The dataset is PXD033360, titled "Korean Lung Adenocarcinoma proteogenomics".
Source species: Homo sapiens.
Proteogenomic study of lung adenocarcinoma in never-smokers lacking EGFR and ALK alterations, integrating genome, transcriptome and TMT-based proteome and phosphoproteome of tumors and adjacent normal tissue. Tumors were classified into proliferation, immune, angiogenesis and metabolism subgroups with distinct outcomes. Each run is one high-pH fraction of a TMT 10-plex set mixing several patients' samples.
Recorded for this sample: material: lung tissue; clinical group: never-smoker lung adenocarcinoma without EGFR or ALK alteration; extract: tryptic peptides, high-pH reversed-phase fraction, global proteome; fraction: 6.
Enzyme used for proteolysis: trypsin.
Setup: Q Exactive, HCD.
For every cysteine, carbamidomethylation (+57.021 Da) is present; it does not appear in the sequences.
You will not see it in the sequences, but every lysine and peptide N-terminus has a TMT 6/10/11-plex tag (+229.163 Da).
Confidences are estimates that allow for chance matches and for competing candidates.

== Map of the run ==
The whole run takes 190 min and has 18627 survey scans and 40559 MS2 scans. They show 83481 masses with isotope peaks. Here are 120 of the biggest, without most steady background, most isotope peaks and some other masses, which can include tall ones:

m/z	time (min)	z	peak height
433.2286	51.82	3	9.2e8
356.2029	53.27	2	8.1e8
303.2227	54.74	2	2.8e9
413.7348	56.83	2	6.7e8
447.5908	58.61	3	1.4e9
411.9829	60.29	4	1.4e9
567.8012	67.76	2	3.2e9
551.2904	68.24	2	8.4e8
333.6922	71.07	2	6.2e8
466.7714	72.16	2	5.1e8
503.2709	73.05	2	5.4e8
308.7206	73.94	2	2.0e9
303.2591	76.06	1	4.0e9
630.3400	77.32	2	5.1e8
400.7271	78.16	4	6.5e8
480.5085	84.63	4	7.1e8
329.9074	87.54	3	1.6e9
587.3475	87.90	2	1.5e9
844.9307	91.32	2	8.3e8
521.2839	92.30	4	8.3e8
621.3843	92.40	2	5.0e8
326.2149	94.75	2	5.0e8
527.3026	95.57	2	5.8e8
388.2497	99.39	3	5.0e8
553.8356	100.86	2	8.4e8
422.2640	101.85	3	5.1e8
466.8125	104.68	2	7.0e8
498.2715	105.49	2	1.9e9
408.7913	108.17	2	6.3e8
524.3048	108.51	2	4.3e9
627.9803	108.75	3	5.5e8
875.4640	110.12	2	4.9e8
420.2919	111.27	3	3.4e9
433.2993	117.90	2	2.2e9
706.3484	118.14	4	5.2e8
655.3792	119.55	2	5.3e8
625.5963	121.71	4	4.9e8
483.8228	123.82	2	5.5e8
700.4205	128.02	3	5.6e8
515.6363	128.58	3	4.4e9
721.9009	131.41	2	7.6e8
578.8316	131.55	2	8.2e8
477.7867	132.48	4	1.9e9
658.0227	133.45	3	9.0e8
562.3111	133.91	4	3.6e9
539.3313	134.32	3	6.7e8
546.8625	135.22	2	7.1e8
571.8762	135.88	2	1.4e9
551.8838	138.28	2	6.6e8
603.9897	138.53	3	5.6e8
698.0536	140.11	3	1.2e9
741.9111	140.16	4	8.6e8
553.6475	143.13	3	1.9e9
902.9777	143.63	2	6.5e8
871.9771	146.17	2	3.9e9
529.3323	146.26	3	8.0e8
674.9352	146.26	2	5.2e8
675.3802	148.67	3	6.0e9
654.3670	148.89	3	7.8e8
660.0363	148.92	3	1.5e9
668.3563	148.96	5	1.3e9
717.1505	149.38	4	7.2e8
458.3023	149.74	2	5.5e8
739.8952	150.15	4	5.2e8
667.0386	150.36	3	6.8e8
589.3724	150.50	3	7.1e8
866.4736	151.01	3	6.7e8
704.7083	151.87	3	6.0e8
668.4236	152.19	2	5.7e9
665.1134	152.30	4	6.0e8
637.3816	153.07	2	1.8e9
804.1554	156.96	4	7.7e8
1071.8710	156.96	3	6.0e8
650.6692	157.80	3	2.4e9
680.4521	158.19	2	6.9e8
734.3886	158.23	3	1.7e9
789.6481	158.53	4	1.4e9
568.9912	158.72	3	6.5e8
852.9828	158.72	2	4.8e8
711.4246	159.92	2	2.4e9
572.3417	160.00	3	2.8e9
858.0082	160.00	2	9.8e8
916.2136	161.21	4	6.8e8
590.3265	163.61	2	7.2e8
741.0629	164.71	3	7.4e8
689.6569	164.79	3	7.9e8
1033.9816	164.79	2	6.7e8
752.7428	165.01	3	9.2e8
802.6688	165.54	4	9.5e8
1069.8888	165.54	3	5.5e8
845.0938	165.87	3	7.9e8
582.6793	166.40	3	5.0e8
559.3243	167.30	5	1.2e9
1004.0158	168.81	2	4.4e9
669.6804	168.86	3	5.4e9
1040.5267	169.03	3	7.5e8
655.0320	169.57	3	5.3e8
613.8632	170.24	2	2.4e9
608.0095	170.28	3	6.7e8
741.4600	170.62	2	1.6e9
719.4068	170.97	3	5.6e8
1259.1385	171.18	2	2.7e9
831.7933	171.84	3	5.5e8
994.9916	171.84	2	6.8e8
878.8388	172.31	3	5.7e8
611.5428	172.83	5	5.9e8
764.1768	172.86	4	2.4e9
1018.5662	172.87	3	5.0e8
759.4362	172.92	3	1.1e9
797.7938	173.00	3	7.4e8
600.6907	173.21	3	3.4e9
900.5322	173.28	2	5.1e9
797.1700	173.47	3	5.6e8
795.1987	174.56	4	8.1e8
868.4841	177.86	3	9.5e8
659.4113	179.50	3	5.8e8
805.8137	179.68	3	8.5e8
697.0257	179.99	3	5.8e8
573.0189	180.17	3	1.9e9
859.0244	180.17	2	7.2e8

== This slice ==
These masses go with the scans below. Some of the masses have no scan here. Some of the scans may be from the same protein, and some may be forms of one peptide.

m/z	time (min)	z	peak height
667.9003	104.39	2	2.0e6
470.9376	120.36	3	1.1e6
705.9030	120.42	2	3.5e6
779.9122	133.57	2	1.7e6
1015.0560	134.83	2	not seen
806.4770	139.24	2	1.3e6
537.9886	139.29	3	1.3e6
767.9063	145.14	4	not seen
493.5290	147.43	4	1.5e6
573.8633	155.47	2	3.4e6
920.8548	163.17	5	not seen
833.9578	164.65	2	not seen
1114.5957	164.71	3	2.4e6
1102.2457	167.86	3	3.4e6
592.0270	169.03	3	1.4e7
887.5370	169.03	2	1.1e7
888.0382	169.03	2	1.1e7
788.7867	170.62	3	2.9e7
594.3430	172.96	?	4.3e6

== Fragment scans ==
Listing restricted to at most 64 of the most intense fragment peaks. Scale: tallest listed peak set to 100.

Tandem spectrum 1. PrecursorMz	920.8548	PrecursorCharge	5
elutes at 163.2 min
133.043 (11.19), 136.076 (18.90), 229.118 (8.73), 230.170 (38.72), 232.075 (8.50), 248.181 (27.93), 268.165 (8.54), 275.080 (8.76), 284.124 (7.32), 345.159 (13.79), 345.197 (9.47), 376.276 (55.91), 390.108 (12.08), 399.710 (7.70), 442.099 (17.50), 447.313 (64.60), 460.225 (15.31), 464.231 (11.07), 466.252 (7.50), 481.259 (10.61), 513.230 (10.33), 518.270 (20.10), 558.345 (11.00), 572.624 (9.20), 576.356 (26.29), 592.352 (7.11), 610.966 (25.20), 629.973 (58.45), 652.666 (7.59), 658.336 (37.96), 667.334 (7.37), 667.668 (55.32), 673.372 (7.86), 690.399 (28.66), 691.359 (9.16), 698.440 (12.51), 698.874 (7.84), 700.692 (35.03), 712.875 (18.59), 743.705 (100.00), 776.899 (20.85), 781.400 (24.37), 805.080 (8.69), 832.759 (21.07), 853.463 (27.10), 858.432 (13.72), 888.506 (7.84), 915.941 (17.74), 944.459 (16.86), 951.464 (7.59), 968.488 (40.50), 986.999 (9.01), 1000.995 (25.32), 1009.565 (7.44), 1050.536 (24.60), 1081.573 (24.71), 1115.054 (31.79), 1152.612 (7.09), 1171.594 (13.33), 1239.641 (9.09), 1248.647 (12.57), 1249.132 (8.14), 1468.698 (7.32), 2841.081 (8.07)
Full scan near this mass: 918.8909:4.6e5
Peaks accounted for:
133.043	imm(C(cam))
136.076	imm(Y)
229.118	internal VE
230.170	whole tag
232.075	internal CA
275.080	internal NC
345.159	internal ICA
345.197	b1
376.276	y1
390.108	internal CND
447.313	y2
460.225	b2
518.270	b9(3+)
558.345	y3-H2O
572.624	b10(3+)
576.356	y3
610.966	b11(3+)
629.973	b12(3+)
667.668	b13(3+)
673.372	y4-NH3
690.399	y4
700.692	b14(3+)
712.875	b8(2+)
743.705	b15(3+)
776.899	b9(2+)
781.400	b16(3+)
805.080	b17(3+)
853.463	y5
858.432	b10(2+)
915.941	b11(2+)
944.459	b12(2+)
951.464	y6-NH3
968.488	y6
1000.995	b13(2+)
1050.536	b14(2+)
1081.573	y7
1115.054	b15(2+)
1152.612	y8
1171.594	b16(2+)
1239.641	y9
1249.132	b18-NH3(2+)
Possible identities:
1. DDKPVNCHQYDGLVELATICALCNDSALDYNEAK as its M+1 isotope, almost certain, 98%

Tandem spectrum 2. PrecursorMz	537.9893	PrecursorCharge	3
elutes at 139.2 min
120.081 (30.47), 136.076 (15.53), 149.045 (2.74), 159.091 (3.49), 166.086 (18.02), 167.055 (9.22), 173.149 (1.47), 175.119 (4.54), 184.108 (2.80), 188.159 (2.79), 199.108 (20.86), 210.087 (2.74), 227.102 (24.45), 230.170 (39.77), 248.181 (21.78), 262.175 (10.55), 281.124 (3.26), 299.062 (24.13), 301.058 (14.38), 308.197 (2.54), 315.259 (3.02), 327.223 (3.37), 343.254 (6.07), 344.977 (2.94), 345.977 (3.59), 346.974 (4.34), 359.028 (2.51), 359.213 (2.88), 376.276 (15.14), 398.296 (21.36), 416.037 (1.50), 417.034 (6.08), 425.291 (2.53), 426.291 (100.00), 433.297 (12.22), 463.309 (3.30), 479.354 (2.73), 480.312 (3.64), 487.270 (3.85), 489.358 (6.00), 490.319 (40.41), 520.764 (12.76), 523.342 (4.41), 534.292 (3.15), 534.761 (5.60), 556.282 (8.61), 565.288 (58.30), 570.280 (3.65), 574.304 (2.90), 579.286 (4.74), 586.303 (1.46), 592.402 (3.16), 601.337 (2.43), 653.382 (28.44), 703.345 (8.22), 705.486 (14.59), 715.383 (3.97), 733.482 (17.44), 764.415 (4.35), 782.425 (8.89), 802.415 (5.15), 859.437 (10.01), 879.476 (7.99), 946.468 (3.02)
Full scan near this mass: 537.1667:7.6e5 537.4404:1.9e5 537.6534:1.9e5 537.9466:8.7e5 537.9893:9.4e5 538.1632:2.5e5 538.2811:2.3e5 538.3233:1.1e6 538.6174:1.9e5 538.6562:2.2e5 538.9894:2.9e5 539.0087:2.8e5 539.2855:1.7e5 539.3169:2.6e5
Peaks accounted for:
136.076	imm(Y)
230.170	whole tag
308.197	internal PPL
327.223	b1
376.276	y1
398.296	a2
426.291	b2
433.297	y2
490.319	y3
523.342	b3
534.292	internal PPLPE
653.382	y4
705.486	a5
733.482	b5
764.415	y5-H2O
782.425	y5
879.476	y6
Possible identities:
1. PVPPLPEYGGK, almost certain, 99%

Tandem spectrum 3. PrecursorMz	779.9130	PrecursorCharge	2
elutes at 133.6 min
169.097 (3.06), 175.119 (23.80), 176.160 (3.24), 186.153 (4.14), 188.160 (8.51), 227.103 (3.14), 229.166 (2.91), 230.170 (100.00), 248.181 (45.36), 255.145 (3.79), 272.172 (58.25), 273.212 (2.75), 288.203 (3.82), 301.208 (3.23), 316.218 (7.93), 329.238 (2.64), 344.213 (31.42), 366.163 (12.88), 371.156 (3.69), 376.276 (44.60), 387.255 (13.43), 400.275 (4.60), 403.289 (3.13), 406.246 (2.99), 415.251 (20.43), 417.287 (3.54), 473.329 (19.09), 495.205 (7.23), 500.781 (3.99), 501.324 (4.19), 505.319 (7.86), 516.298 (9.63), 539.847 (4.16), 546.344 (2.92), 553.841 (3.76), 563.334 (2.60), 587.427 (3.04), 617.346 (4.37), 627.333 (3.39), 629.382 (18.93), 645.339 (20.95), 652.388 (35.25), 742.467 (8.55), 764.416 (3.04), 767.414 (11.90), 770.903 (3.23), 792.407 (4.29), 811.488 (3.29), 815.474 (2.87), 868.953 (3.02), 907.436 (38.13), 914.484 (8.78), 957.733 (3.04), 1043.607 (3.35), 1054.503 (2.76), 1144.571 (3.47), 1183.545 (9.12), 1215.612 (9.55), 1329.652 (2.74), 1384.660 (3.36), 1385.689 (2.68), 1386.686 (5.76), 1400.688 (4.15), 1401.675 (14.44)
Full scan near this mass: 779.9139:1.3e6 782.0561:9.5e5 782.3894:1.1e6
Peaks accounted for:
230.170	whole tag
316.218	a1
344.213	b1
376.276	y1
387.255	a2
415.251	b2
505.319	y2
516.298	b3
617.346	a4
627.333	b4-H2O
645.339	b4
652.388	y3
764.416	a5
767.414	y4
770.903	prec-H2O(2+)
792.407	b5
907.436	b6
914.484	y5
1054.503	b7
1144.571	y7
1183.545	b8
1215.612	y8
Possible identities:
1. NATEFDFEK, almost certain, 99%

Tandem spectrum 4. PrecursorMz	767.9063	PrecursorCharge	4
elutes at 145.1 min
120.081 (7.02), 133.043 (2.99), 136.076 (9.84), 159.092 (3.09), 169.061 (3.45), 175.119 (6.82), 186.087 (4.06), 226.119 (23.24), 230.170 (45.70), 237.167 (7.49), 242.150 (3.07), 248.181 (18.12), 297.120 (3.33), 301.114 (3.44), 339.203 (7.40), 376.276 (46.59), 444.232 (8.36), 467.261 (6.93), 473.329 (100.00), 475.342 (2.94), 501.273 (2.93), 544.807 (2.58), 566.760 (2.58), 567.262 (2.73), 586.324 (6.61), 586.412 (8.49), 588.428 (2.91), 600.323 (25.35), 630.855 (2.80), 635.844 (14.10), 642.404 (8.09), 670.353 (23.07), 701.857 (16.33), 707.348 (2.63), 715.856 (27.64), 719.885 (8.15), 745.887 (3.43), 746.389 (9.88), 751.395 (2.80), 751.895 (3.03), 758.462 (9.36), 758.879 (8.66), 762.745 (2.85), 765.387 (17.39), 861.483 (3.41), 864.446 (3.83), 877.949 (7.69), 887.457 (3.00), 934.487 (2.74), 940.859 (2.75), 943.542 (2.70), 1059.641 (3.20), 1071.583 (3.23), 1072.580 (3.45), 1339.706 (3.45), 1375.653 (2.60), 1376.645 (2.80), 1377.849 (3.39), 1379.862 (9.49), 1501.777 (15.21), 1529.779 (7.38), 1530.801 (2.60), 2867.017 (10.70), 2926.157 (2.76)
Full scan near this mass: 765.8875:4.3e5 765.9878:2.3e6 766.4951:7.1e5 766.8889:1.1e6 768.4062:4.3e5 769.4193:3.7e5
Peaks accounted for:
133.043	imm(C(cam))
159.092	imm(W)
186.087	internal GQ
226.119	internal PQ
230.170	whole tag
237.167	y2(2+)
242.150	internal QL
301.114	internal QGD
339.203	internal PQL
376.276	y1
444.232	b5(2+)
467.261	internal PQLQ
473.329	y2
586.412	y3
600.323	b8(2+)
635.844	b9(2+)
707.348	b10-NH3(2+)
715.856	b10(2+)
758.462	y5
765.387	b11(2+)
877.949	b13(2+)
887.457	b5
934.487	b14(2+)
943.542	y7
1071.583	b7
1072.580	y8
1501.777	a11
1529.779	b11
Possible identities:
1. RGEWELAQACVPQLQEGQGDIPK as its M+1 isotope, almost certain, 98%

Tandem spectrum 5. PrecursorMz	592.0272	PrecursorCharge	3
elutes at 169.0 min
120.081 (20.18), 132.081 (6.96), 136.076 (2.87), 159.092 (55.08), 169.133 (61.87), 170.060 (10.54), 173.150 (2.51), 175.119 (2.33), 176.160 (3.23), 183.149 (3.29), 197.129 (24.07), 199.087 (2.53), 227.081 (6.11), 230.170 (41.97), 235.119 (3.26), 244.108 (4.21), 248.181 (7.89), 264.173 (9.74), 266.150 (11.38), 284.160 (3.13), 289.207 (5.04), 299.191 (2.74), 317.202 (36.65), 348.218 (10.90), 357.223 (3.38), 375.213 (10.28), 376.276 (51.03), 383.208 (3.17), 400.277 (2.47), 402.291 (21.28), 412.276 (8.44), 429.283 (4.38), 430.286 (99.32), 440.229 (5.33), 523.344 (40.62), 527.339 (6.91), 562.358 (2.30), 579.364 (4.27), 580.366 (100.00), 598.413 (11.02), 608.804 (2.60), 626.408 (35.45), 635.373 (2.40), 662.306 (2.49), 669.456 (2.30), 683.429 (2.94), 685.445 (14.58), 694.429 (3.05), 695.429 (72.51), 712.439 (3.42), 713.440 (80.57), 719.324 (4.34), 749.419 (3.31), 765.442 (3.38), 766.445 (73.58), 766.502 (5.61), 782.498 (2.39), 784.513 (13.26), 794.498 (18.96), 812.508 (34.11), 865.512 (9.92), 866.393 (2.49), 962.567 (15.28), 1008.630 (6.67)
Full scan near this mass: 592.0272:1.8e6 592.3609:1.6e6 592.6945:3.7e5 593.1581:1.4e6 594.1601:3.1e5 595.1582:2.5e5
Peaks accounted for:
120.081	imm(F)
159.092	imm(W)
169.133	internal PV-CO
197.129	internal PV
230.170	whole tag
244.108	internal WG
266.150	internal PVS-H2O
284.160	internal PVS
289.207	a1
317.202	b1
375.213	y4-NH3(2+)
376.276	y1
383.208	internal PVW
402.291	a2
412.276	b2-H2O
430.286	b2
440.229	internal PVWG
523.344	y2
527.339	b3
562.358	y3-H2O
580.366	y3
598.413	a4
626.408	b4
685.445	a5
695.429	b5-H2O
713.440	b5
749.419	y4-NH3
766.445	y4
784.513	a6
794.498	b6-H2O
812.508	b6
865.512	y5
962.567	y6
1008.630	b8
Possible identities:
1. SLPVSVPVWGFK, almost certain, 99%

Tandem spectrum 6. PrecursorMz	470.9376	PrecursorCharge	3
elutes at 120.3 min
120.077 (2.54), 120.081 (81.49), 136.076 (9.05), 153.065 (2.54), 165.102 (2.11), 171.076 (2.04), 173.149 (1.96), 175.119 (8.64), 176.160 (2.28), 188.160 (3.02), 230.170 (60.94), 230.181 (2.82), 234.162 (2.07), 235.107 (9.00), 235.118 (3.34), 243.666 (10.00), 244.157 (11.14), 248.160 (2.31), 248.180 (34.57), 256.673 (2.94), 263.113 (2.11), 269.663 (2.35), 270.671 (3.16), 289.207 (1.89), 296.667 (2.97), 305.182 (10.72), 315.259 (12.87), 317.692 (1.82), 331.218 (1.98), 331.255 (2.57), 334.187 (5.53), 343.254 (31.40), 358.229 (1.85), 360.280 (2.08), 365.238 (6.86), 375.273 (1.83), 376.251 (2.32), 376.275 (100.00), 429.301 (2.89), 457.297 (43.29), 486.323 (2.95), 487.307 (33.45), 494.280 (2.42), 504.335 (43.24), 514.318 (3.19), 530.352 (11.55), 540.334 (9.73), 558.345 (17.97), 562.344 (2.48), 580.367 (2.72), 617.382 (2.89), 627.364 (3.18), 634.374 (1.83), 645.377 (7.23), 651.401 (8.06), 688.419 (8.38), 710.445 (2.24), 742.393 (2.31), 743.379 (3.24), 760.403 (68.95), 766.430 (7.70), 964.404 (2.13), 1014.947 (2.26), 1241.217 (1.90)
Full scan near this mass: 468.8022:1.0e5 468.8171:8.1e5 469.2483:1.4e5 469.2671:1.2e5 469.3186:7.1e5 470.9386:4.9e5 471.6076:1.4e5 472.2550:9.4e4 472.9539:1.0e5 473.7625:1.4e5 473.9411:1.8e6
Peaks accounted for:
120.081	imm(F)
230.170	whole tag
244.157	y2-NH3(2+)
315.259	a1
317.692	y3-NH3(2+)
343.254	b1
376.275	y1
429.301	a2
457.297	b2
486.323	y2-H2O
487.307	y2-NH3
504.335	y2
530.352	a3
540.334	b3-H2O
558.345	b3
617.382	a4
627.364	b4-H2O
634.374	y3-NH3
645.377	b4
651.401	y3
742.393	b5-H2O
743.379	b5-NH3
760.403	b5
766.430	y4
Possible identities:
1. LNTSDFQK, almost certain, 99%

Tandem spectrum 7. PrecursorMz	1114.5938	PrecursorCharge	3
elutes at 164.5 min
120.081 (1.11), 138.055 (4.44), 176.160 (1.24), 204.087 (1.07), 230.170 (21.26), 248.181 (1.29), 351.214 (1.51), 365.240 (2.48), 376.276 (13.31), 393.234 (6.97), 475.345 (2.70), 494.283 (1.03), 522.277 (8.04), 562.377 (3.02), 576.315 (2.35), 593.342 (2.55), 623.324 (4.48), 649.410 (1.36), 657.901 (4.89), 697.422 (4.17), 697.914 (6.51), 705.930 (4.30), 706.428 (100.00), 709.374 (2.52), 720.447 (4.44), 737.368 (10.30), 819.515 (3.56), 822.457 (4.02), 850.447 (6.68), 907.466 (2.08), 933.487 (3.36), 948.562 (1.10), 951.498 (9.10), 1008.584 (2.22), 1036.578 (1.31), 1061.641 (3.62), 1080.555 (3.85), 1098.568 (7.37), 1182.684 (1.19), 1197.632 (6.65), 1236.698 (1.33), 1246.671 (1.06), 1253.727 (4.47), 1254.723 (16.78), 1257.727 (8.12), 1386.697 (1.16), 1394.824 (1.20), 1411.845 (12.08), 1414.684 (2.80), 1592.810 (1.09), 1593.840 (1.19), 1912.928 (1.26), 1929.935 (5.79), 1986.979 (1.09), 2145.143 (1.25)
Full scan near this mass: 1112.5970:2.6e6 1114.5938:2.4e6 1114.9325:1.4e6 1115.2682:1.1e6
Peaks accounted for:
120.081	imm(F)
230.170	whole tag
351.214	internal PPR
365.240	a1
376.276	y1
393.234	b1
475.345	y2
494.283	a2
522.277	b2
562.377	y3
593.342	internal PPRIE
623.324	b3
649.410	y4
657.901	y10(2+)
697.422	y11-H2O(2+)
697.914	y11-NH3(2+)
706.428	y11(2+)
709.374	a4
720.447	y5
737.368	b4
819.515	y6
822.457	a5
850.447	b5
933.487	b6-H2O
948.562	y7
951.498	b6
1061.641	y8
1080.555	b7-H2O
1098.568	b7
1197.632	b8
1386.697	a10
1394.824	y11-NH3
1411.845	y11
1414.684	b10
1929.935	b15
Possible identities:
1. YETNLTFVGCVGMLDPPRIEVASSVK as its M+1 isotope, almost certain, 99%

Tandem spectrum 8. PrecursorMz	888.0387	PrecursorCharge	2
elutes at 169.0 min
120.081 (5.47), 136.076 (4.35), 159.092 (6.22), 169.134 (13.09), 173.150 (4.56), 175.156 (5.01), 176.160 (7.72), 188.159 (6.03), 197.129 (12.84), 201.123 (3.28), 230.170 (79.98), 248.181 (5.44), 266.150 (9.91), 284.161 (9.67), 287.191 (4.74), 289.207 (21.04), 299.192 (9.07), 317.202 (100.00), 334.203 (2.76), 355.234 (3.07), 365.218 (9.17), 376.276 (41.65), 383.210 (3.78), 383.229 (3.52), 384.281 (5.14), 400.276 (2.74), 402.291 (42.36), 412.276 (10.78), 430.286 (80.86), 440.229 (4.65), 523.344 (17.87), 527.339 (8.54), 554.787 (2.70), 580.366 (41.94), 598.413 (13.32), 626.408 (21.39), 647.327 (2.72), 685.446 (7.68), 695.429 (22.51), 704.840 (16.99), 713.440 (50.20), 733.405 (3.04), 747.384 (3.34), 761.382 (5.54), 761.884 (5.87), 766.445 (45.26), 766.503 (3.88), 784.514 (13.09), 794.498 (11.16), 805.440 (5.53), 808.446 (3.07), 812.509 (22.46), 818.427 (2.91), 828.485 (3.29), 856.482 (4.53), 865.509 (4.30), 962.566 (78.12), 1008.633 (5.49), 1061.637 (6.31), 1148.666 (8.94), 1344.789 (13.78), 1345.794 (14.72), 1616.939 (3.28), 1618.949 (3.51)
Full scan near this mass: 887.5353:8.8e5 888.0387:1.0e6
Peaks accounted for:
120.081	imm(F)
159.092	imm(W)
169.134	internal PV-CO
197.129	internal PV
230.170	whole tag
266.150	internal PVS-H2O
284.161	internal PVS
289.207	a1
317.202	b1
376.276	y1
383.210	internal PVW
383.229	internal PVSV
402.291	a2
412.276	b2-H2O
430.286	b2
440.229	internal PVWG
523.344	y2
527.339	b3
580.366	y3
598.413	a4
626.408	b4
685.446	a5
695.429	b5-H2O
713.440	b5
766.445	y4
784.514	a6
794.498	b6-H2O
812.509	b6
865.509	y5
962.566	y6
1008.633	b8
1061.637	y7
1148.666	y8
1344.789	y10
1345.794	y10 isotope
Possible identities:
1. SLPVSVPVWGFK as its M+1 isotope, almost certain, 99%

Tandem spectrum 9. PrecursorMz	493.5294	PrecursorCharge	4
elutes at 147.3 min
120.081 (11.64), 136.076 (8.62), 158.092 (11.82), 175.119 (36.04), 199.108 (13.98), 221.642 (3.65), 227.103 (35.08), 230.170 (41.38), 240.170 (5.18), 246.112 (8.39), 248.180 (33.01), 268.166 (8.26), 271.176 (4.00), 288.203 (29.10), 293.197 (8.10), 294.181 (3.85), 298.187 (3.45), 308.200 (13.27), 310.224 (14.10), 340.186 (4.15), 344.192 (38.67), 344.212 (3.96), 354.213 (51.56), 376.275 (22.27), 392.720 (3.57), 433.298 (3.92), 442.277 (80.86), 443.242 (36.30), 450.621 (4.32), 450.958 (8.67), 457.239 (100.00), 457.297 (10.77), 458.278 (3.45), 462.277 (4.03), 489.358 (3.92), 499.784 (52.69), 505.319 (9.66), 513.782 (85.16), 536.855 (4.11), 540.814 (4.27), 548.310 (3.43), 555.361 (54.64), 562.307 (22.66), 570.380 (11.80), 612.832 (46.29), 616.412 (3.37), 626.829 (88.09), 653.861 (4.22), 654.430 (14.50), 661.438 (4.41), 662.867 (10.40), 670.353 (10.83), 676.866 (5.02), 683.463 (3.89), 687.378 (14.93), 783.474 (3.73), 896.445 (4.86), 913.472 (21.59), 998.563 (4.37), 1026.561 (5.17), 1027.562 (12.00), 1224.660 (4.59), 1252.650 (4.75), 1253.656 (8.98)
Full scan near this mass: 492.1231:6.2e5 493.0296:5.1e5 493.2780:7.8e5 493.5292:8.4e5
Peaks accounted for:
158.092	y1-NH3
175.119	y1
199.108	internal PE-CO
227.103	internal PE
230.170	whole tag
271.176	y2-NH3
288.203	y2
340.186	internal PEL
344.192	b3(2+)
392.720	b4(2+)
442.277	y4-CH4SO
457.239	b5(2+)
513.782	b6(2+)
555.361	y5-CH4SO
562.307	b7(2+)
626.829	b8(2+)
654.430	y6-CH4SO
670.353	b3-NH3
687.378	b3
783.474	y7-CH4SO
896.445	b5-NH3
913.472	b5
998.563	a6
1026.561	b6
1027.562	b6 isotope
1224.660	a8
1252.650	b8
1253.656	b8 isotope
Possible identities:
1. WRDPELPEVLAM[Oxidation]LR as its M+1 isotope, highly likely, 90%

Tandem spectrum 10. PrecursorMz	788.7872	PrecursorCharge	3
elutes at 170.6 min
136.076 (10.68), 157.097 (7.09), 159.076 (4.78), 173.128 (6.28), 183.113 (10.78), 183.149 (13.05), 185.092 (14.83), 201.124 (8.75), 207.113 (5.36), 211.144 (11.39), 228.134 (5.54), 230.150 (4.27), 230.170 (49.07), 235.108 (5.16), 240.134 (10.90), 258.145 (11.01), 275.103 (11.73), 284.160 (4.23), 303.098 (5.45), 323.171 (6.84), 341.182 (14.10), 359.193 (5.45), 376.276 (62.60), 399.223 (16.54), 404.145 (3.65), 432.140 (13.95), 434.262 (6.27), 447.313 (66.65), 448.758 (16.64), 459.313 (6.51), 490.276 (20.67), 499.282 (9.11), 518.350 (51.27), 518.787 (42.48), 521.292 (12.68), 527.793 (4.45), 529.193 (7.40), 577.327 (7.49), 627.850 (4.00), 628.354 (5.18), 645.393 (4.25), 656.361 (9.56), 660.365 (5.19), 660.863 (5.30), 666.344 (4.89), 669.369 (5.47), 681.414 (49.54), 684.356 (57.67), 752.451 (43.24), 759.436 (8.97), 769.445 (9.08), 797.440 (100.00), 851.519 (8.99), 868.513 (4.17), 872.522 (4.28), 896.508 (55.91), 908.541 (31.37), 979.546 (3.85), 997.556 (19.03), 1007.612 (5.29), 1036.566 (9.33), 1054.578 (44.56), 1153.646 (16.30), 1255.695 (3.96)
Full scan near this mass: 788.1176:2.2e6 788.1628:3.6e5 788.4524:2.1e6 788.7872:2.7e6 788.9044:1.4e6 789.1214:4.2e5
Peaks accounted for:
136.076	imm(Y)
157.097	internal GV
159.076	internal TG
173.128	internal VT-CO
183.113	internal VT-H2O
201.124	internal VT
207.113	internal FS-CO
228.134	internal GVA
230.170	whole tag
235.108	internal FS
240.134	internal VTG-H2O
258.145	internal VTG
359.193	internal TGVT
376.276	y1
434.262	b2
447.313	y2
518.350	y3
521.292	b3
656.361	a4
666.344	b4-H2O
681.414	y4
684.356	b4
752.451	y5
769.445	a5
797.440	b5
851.519	y6
868.513	a6
896.508	b6
908.541	y7
979.546	b7-H2O
997.556	b7
1007.612	y8
1036.566	b8-H2O
1054.578	b8
1153.646	b9
Possible identities:
1. GFSYLVTGVTTVGVAYAAK as its M+2 isotope, almost certain, 99%

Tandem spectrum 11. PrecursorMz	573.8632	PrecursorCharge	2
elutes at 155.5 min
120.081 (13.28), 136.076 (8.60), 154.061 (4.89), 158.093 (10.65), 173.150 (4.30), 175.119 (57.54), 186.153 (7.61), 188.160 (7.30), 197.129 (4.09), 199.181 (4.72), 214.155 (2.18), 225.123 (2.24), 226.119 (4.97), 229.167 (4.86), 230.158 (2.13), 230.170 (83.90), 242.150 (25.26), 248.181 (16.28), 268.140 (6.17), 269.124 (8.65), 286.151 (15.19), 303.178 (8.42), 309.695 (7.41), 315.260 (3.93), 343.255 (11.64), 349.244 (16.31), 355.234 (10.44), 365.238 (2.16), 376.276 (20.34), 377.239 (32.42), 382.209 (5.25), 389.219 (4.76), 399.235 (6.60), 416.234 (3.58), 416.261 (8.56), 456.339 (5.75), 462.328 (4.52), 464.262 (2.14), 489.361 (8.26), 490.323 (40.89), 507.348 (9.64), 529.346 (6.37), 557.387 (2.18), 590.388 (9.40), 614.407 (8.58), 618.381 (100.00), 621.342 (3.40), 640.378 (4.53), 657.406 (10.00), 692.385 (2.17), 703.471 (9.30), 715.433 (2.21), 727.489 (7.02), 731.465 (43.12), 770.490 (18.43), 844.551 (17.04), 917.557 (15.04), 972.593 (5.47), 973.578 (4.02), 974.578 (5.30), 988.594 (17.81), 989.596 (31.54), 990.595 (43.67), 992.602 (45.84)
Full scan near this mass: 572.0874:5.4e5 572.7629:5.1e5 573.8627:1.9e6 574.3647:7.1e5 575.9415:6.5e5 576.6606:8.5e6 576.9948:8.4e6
Peaks accounted for:
120.081	imm(F)
158.093	y1-NH3
175.119	y1
214.155	internal LQ-CO
230.170	whole tag
242.150	internal LQ
286.151	y2-NH3
303.178	y2
349.244	a1
355.234	internal LQI
377.239	b1
399.235	y3-NH3
416.261	y3
462.328	a2
490.323	b2
529.346	y4
590.388	a3
618.381	b3
640.378	y5-NH3
657.406	y5
703.471	a4
731.465	b4
770.490	y6
844.551	b5
Possible identities:
1. FLQILQR, almost certain, 99%

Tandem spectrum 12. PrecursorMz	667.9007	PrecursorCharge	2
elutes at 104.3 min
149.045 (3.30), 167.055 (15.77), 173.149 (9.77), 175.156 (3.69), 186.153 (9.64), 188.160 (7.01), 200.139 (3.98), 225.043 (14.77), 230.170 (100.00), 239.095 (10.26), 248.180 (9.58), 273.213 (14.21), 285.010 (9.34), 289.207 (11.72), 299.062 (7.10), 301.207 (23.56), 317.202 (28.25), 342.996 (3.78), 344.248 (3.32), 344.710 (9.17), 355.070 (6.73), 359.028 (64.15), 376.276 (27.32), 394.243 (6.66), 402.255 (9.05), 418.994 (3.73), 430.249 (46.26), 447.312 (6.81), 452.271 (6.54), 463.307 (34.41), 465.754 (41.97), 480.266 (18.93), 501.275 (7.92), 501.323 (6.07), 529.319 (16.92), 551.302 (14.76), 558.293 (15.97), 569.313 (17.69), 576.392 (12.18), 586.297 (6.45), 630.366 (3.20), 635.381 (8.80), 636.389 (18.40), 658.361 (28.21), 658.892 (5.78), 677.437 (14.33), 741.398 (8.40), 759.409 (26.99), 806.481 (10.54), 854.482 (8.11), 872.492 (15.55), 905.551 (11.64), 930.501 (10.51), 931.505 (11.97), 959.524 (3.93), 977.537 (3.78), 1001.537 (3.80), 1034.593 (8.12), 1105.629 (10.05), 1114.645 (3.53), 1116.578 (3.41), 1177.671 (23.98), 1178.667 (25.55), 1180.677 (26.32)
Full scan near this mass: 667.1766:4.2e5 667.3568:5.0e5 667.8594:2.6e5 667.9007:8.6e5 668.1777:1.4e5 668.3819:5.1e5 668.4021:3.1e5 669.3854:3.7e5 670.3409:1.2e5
Peaks accounted for:
230.170	whole tag
273.213	a1
301.207	b1
376.276	y1
402.255	a2
430.249	b2
463.307	y2
501.323	a3
529.319	b3
576.392	y3
630.366	a4
658.361	b4
658.892	prec-H2O(2+)
677.437	y4
741.398	b5-H2O
759.409	b5
806.481	y5
854.482	b6-H2O
872.492	b6
905.551	y6
959.524	b7
1034.593	y7
Possible identities:
1. AEVETISK, almost certain, 99%

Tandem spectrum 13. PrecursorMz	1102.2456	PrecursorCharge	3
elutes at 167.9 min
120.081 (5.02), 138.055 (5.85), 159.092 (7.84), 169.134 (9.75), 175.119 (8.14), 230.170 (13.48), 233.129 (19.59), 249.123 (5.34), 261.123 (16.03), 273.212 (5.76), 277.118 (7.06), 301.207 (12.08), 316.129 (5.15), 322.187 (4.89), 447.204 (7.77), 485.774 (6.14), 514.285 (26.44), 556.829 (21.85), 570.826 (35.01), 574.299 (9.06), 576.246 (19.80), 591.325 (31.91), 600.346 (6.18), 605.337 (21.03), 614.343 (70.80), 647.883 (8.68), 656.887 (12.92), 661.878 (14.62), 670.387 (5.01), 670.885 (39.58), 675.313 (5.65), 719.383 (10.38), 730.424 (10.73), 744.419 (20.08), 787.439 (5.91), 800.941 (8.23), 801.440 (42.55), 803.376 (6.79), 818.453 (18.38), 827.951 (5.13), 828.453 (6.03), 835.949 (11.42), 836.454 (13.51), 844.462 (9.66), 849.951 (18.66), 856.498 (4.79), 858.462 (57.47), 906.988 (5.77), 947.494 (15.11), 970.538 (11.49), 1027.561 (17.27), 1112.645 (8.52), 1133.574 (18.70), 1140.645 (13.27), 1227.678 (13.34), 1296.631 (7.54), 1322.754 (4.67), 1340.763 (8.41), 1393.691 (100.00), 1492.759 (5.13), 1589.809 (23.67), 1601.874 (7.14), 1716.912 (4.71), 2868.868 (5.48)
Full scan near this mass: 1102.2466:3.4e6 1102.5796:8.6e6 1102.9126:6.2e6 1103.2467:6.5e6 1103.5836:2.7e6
Peaks accounted for:
120.081	imm(F)
175.119	y1
230.170	whole tag
514.285	b7(2+)
605.337	b9-H2O(2+)
614.343	b9(2+)
661.878	b10-H2O(2+)
670.885	b10(2+)
1027.561	b7
1227.678	b9
1322.754	b10-H2O
1340.763	b10
Possible identities:
1. LHPHPQ[Deamidated]SSLIPMM[Oxidation]FSPPESLLASCILR, less likely, 30%
2. LHPHPQ[Deamidated]SSLIPM[Oxidation]MFSPPESLLASCILR, less likely, 20%
3. LHPHPQ[Deamidated]SLSIPM[Oxidation]MFSPPESLLASCILR, less likely, 5%

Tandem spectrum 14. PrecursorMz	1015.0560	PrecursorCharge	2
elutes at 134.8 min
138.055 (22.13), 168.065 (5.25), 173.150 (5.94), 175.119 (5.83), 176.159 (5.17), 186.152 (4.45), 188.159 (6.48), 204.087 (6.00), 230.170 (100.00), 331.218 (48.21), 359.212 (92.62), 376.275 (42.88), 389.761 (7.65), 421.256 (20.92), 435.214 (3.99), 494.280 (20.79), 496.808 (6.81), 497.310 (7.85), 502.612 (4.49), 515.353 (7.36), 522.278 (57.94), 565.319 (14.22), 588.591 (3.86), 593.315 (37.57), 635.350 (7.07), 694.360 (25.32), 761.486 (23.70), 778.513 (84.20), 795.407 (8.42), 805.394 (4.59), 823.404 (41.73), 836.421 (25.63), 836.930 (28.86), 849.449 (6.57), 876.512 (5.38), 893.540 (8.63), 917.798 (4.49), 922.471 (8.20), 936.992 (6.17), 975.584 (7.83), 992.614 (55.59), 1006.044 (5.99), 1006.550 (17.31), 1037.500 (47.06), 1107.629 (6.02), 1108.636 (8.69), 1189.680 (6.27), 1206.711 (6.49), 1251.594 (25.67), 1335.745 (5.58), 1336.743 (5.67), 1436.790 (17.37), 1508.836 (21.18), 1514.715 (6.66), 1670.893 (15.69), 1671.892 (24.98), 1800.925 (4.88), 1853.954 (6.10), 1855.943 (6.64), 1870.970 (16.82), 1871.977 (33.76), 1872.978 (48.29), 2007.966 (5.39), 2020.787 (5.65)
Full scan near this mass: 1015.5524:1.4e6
Peaks accounted for:
230.170	whole tag
331.218	a1
359.212	b1
376.275	y1
494.280	a2
496.808	y6(2+)
497.310	y6(2+) isotope
515.353	y2-NH3
522.278	b2
565.319	a3
593.315	b3
694.360	b4
761.486	y4-NH3
778.513	y4
795.407	a5
805.394	b5-H2O
823.404	b5
876.512	y5-NH3
893.540	y5
922.471	b6
975.584	y6-NH3
992.614	y6
1006.044	prec-H2O(2+)
1037.500	b7
1107.629	y7
1189.680	y8-NH3
1206.711	y8
1251.594	b9
1335.745	y9
1336.743	y9 isotope
1436.790	y10
1670.893	y12
1671.892	y12 isotope
Possible identities:
1. EYATEVDVDFVRK, almost certain, 99%

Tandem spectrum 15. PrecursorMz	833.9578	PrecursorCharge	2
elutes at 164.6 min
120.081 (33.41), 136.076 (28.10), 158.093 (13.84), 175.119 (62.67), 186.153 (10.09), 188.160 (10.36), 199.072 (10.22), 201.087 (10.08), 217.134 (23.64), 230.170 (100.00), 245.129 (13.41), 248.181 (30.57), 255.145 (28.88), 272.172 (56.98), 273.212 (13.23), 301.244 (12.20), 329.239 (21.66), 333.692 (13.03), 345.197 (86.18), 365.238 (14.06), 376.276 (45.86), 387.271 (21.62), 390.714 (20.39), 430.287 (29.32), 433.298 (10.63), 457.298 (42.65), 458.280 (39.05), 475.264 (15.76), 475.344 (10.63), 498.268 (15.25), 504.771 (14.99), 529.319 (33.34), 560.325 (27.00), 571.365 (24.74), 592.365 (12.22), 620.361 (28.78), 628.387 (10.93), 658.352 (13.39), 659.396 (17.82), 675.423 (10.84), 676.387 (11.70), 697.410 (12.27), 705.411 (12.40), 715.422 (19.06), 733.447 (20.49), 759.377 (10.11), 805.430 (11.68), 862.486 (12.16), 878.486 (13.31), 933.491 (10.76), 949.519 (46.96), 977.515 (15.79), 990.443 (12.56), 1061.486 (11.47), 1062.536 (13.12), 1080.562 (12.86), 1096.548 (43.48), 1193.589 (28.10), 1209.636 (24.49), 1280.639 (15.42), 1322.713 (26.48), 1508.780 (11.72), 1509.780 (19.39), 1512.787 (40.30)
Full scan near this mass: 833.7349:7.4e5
Peaks accounted for:
136.076	imm(Y)
158.093	y1-NH3
175.119	y1
230.170	whole tag
345.197	b1
387.271	y3
430.287	a2
458.280	b2
571.365	b3
628.387	b4
697.410	b5-H2O
715.422	b5
878.486	b6
949.519	b7
1080.562	b8
1096.548	y10
1209.636	y11
1280.639	b10
1322.713	y12
Possible identities:
1. DLIGSYAMAELVR, almost certain, 99%

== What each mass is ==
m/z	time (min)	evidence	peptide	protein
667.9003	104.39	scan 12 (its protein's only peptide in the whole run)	AEVETISK	GSDMD (rests on one peptide)
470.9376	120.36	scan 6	LNTSDFQK	AKT1S1
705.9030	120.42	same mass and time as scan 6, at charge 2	LNTSDFQK	AKT1S1
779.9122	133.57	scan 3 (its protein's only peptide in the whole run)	NATEFDFEK	MORC3 (rests on one peptide)
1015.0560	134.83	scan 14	EYATEVDVDFVRK	AP2B1 (or a close relative)
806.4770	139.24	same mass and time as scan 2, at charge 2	PVPPLPEYGGK	ATP5PB
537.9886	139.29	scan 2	PVPPLPEYGGK	ATP5PB
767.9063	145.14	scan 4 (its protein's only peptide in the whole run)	RGEWELAQACVPQLQEGQGDIPK as its M+1 isotope	ZFYVE26 (rests on one peptide)
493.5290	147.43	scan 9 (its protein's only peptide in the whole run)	WRDPELPEVLAM[Oxidation]LR as its M+1 isotope	ARVCF (rests on one peptide)
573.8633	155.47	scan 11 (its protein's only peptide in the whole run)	FLQILQR	HAUS6 (rests on one peptide)
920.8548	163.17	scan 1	DDKPVNCHQYDGLVELATICALCNDSALDYNEAK as its M+1 isotope	ATP2A2
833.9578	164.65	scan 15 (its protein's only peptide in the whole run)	DLIGSYAMAELVR	ARVCF (rests on one peptide)
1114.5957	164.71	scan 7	YETNLTFVGCVGMLDPPRIEVASSVK as its M+1 isotope	ATP2A2
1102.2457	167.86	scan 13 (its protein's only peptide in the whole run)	LHPHPQ[Deamidated]SSLIPMM[Oxidation]FSPPESLLASCILR (only a guess)	ZFYVE26, if the peptide is right (rests on one peptide)
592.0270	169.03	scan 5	SLPVSVPVWGFK	AKT1S1
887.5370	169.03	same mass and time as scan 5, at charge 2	SLPVSVPVWGFK	AKT1S1
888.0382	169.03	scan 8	SLPVSVPVWGFK as its M+1 isotope	AKT1S1
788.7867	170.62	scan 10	GFSYLVTGVTTVGVAYAAK as its M+2 isotope	UQCRFS1 (or a close relative)
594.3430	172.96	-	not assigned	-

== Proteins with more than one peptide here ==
- Scans 1 and 7: 2 peptides of Sarcoplasmic/endoplasmic reticulum calcium ATPase 2 (ATP2A2, P16615). These scans cover residues 398-431 and 586-611 of its 1042 residues.
- Scans 5, 6 and 8: 2 peptides of Proline-rich AKT1 substrate 1 (AKT1S1, Q96B36). These scans cover residues 183-194 and 244-251 of its 256 residues.
- Scans 9 and 15: 2 peptides of Splicing regulator ARVCF (ARVCF, O00192). These scans cover residues 355-368 and 744-756 of its 962 residues.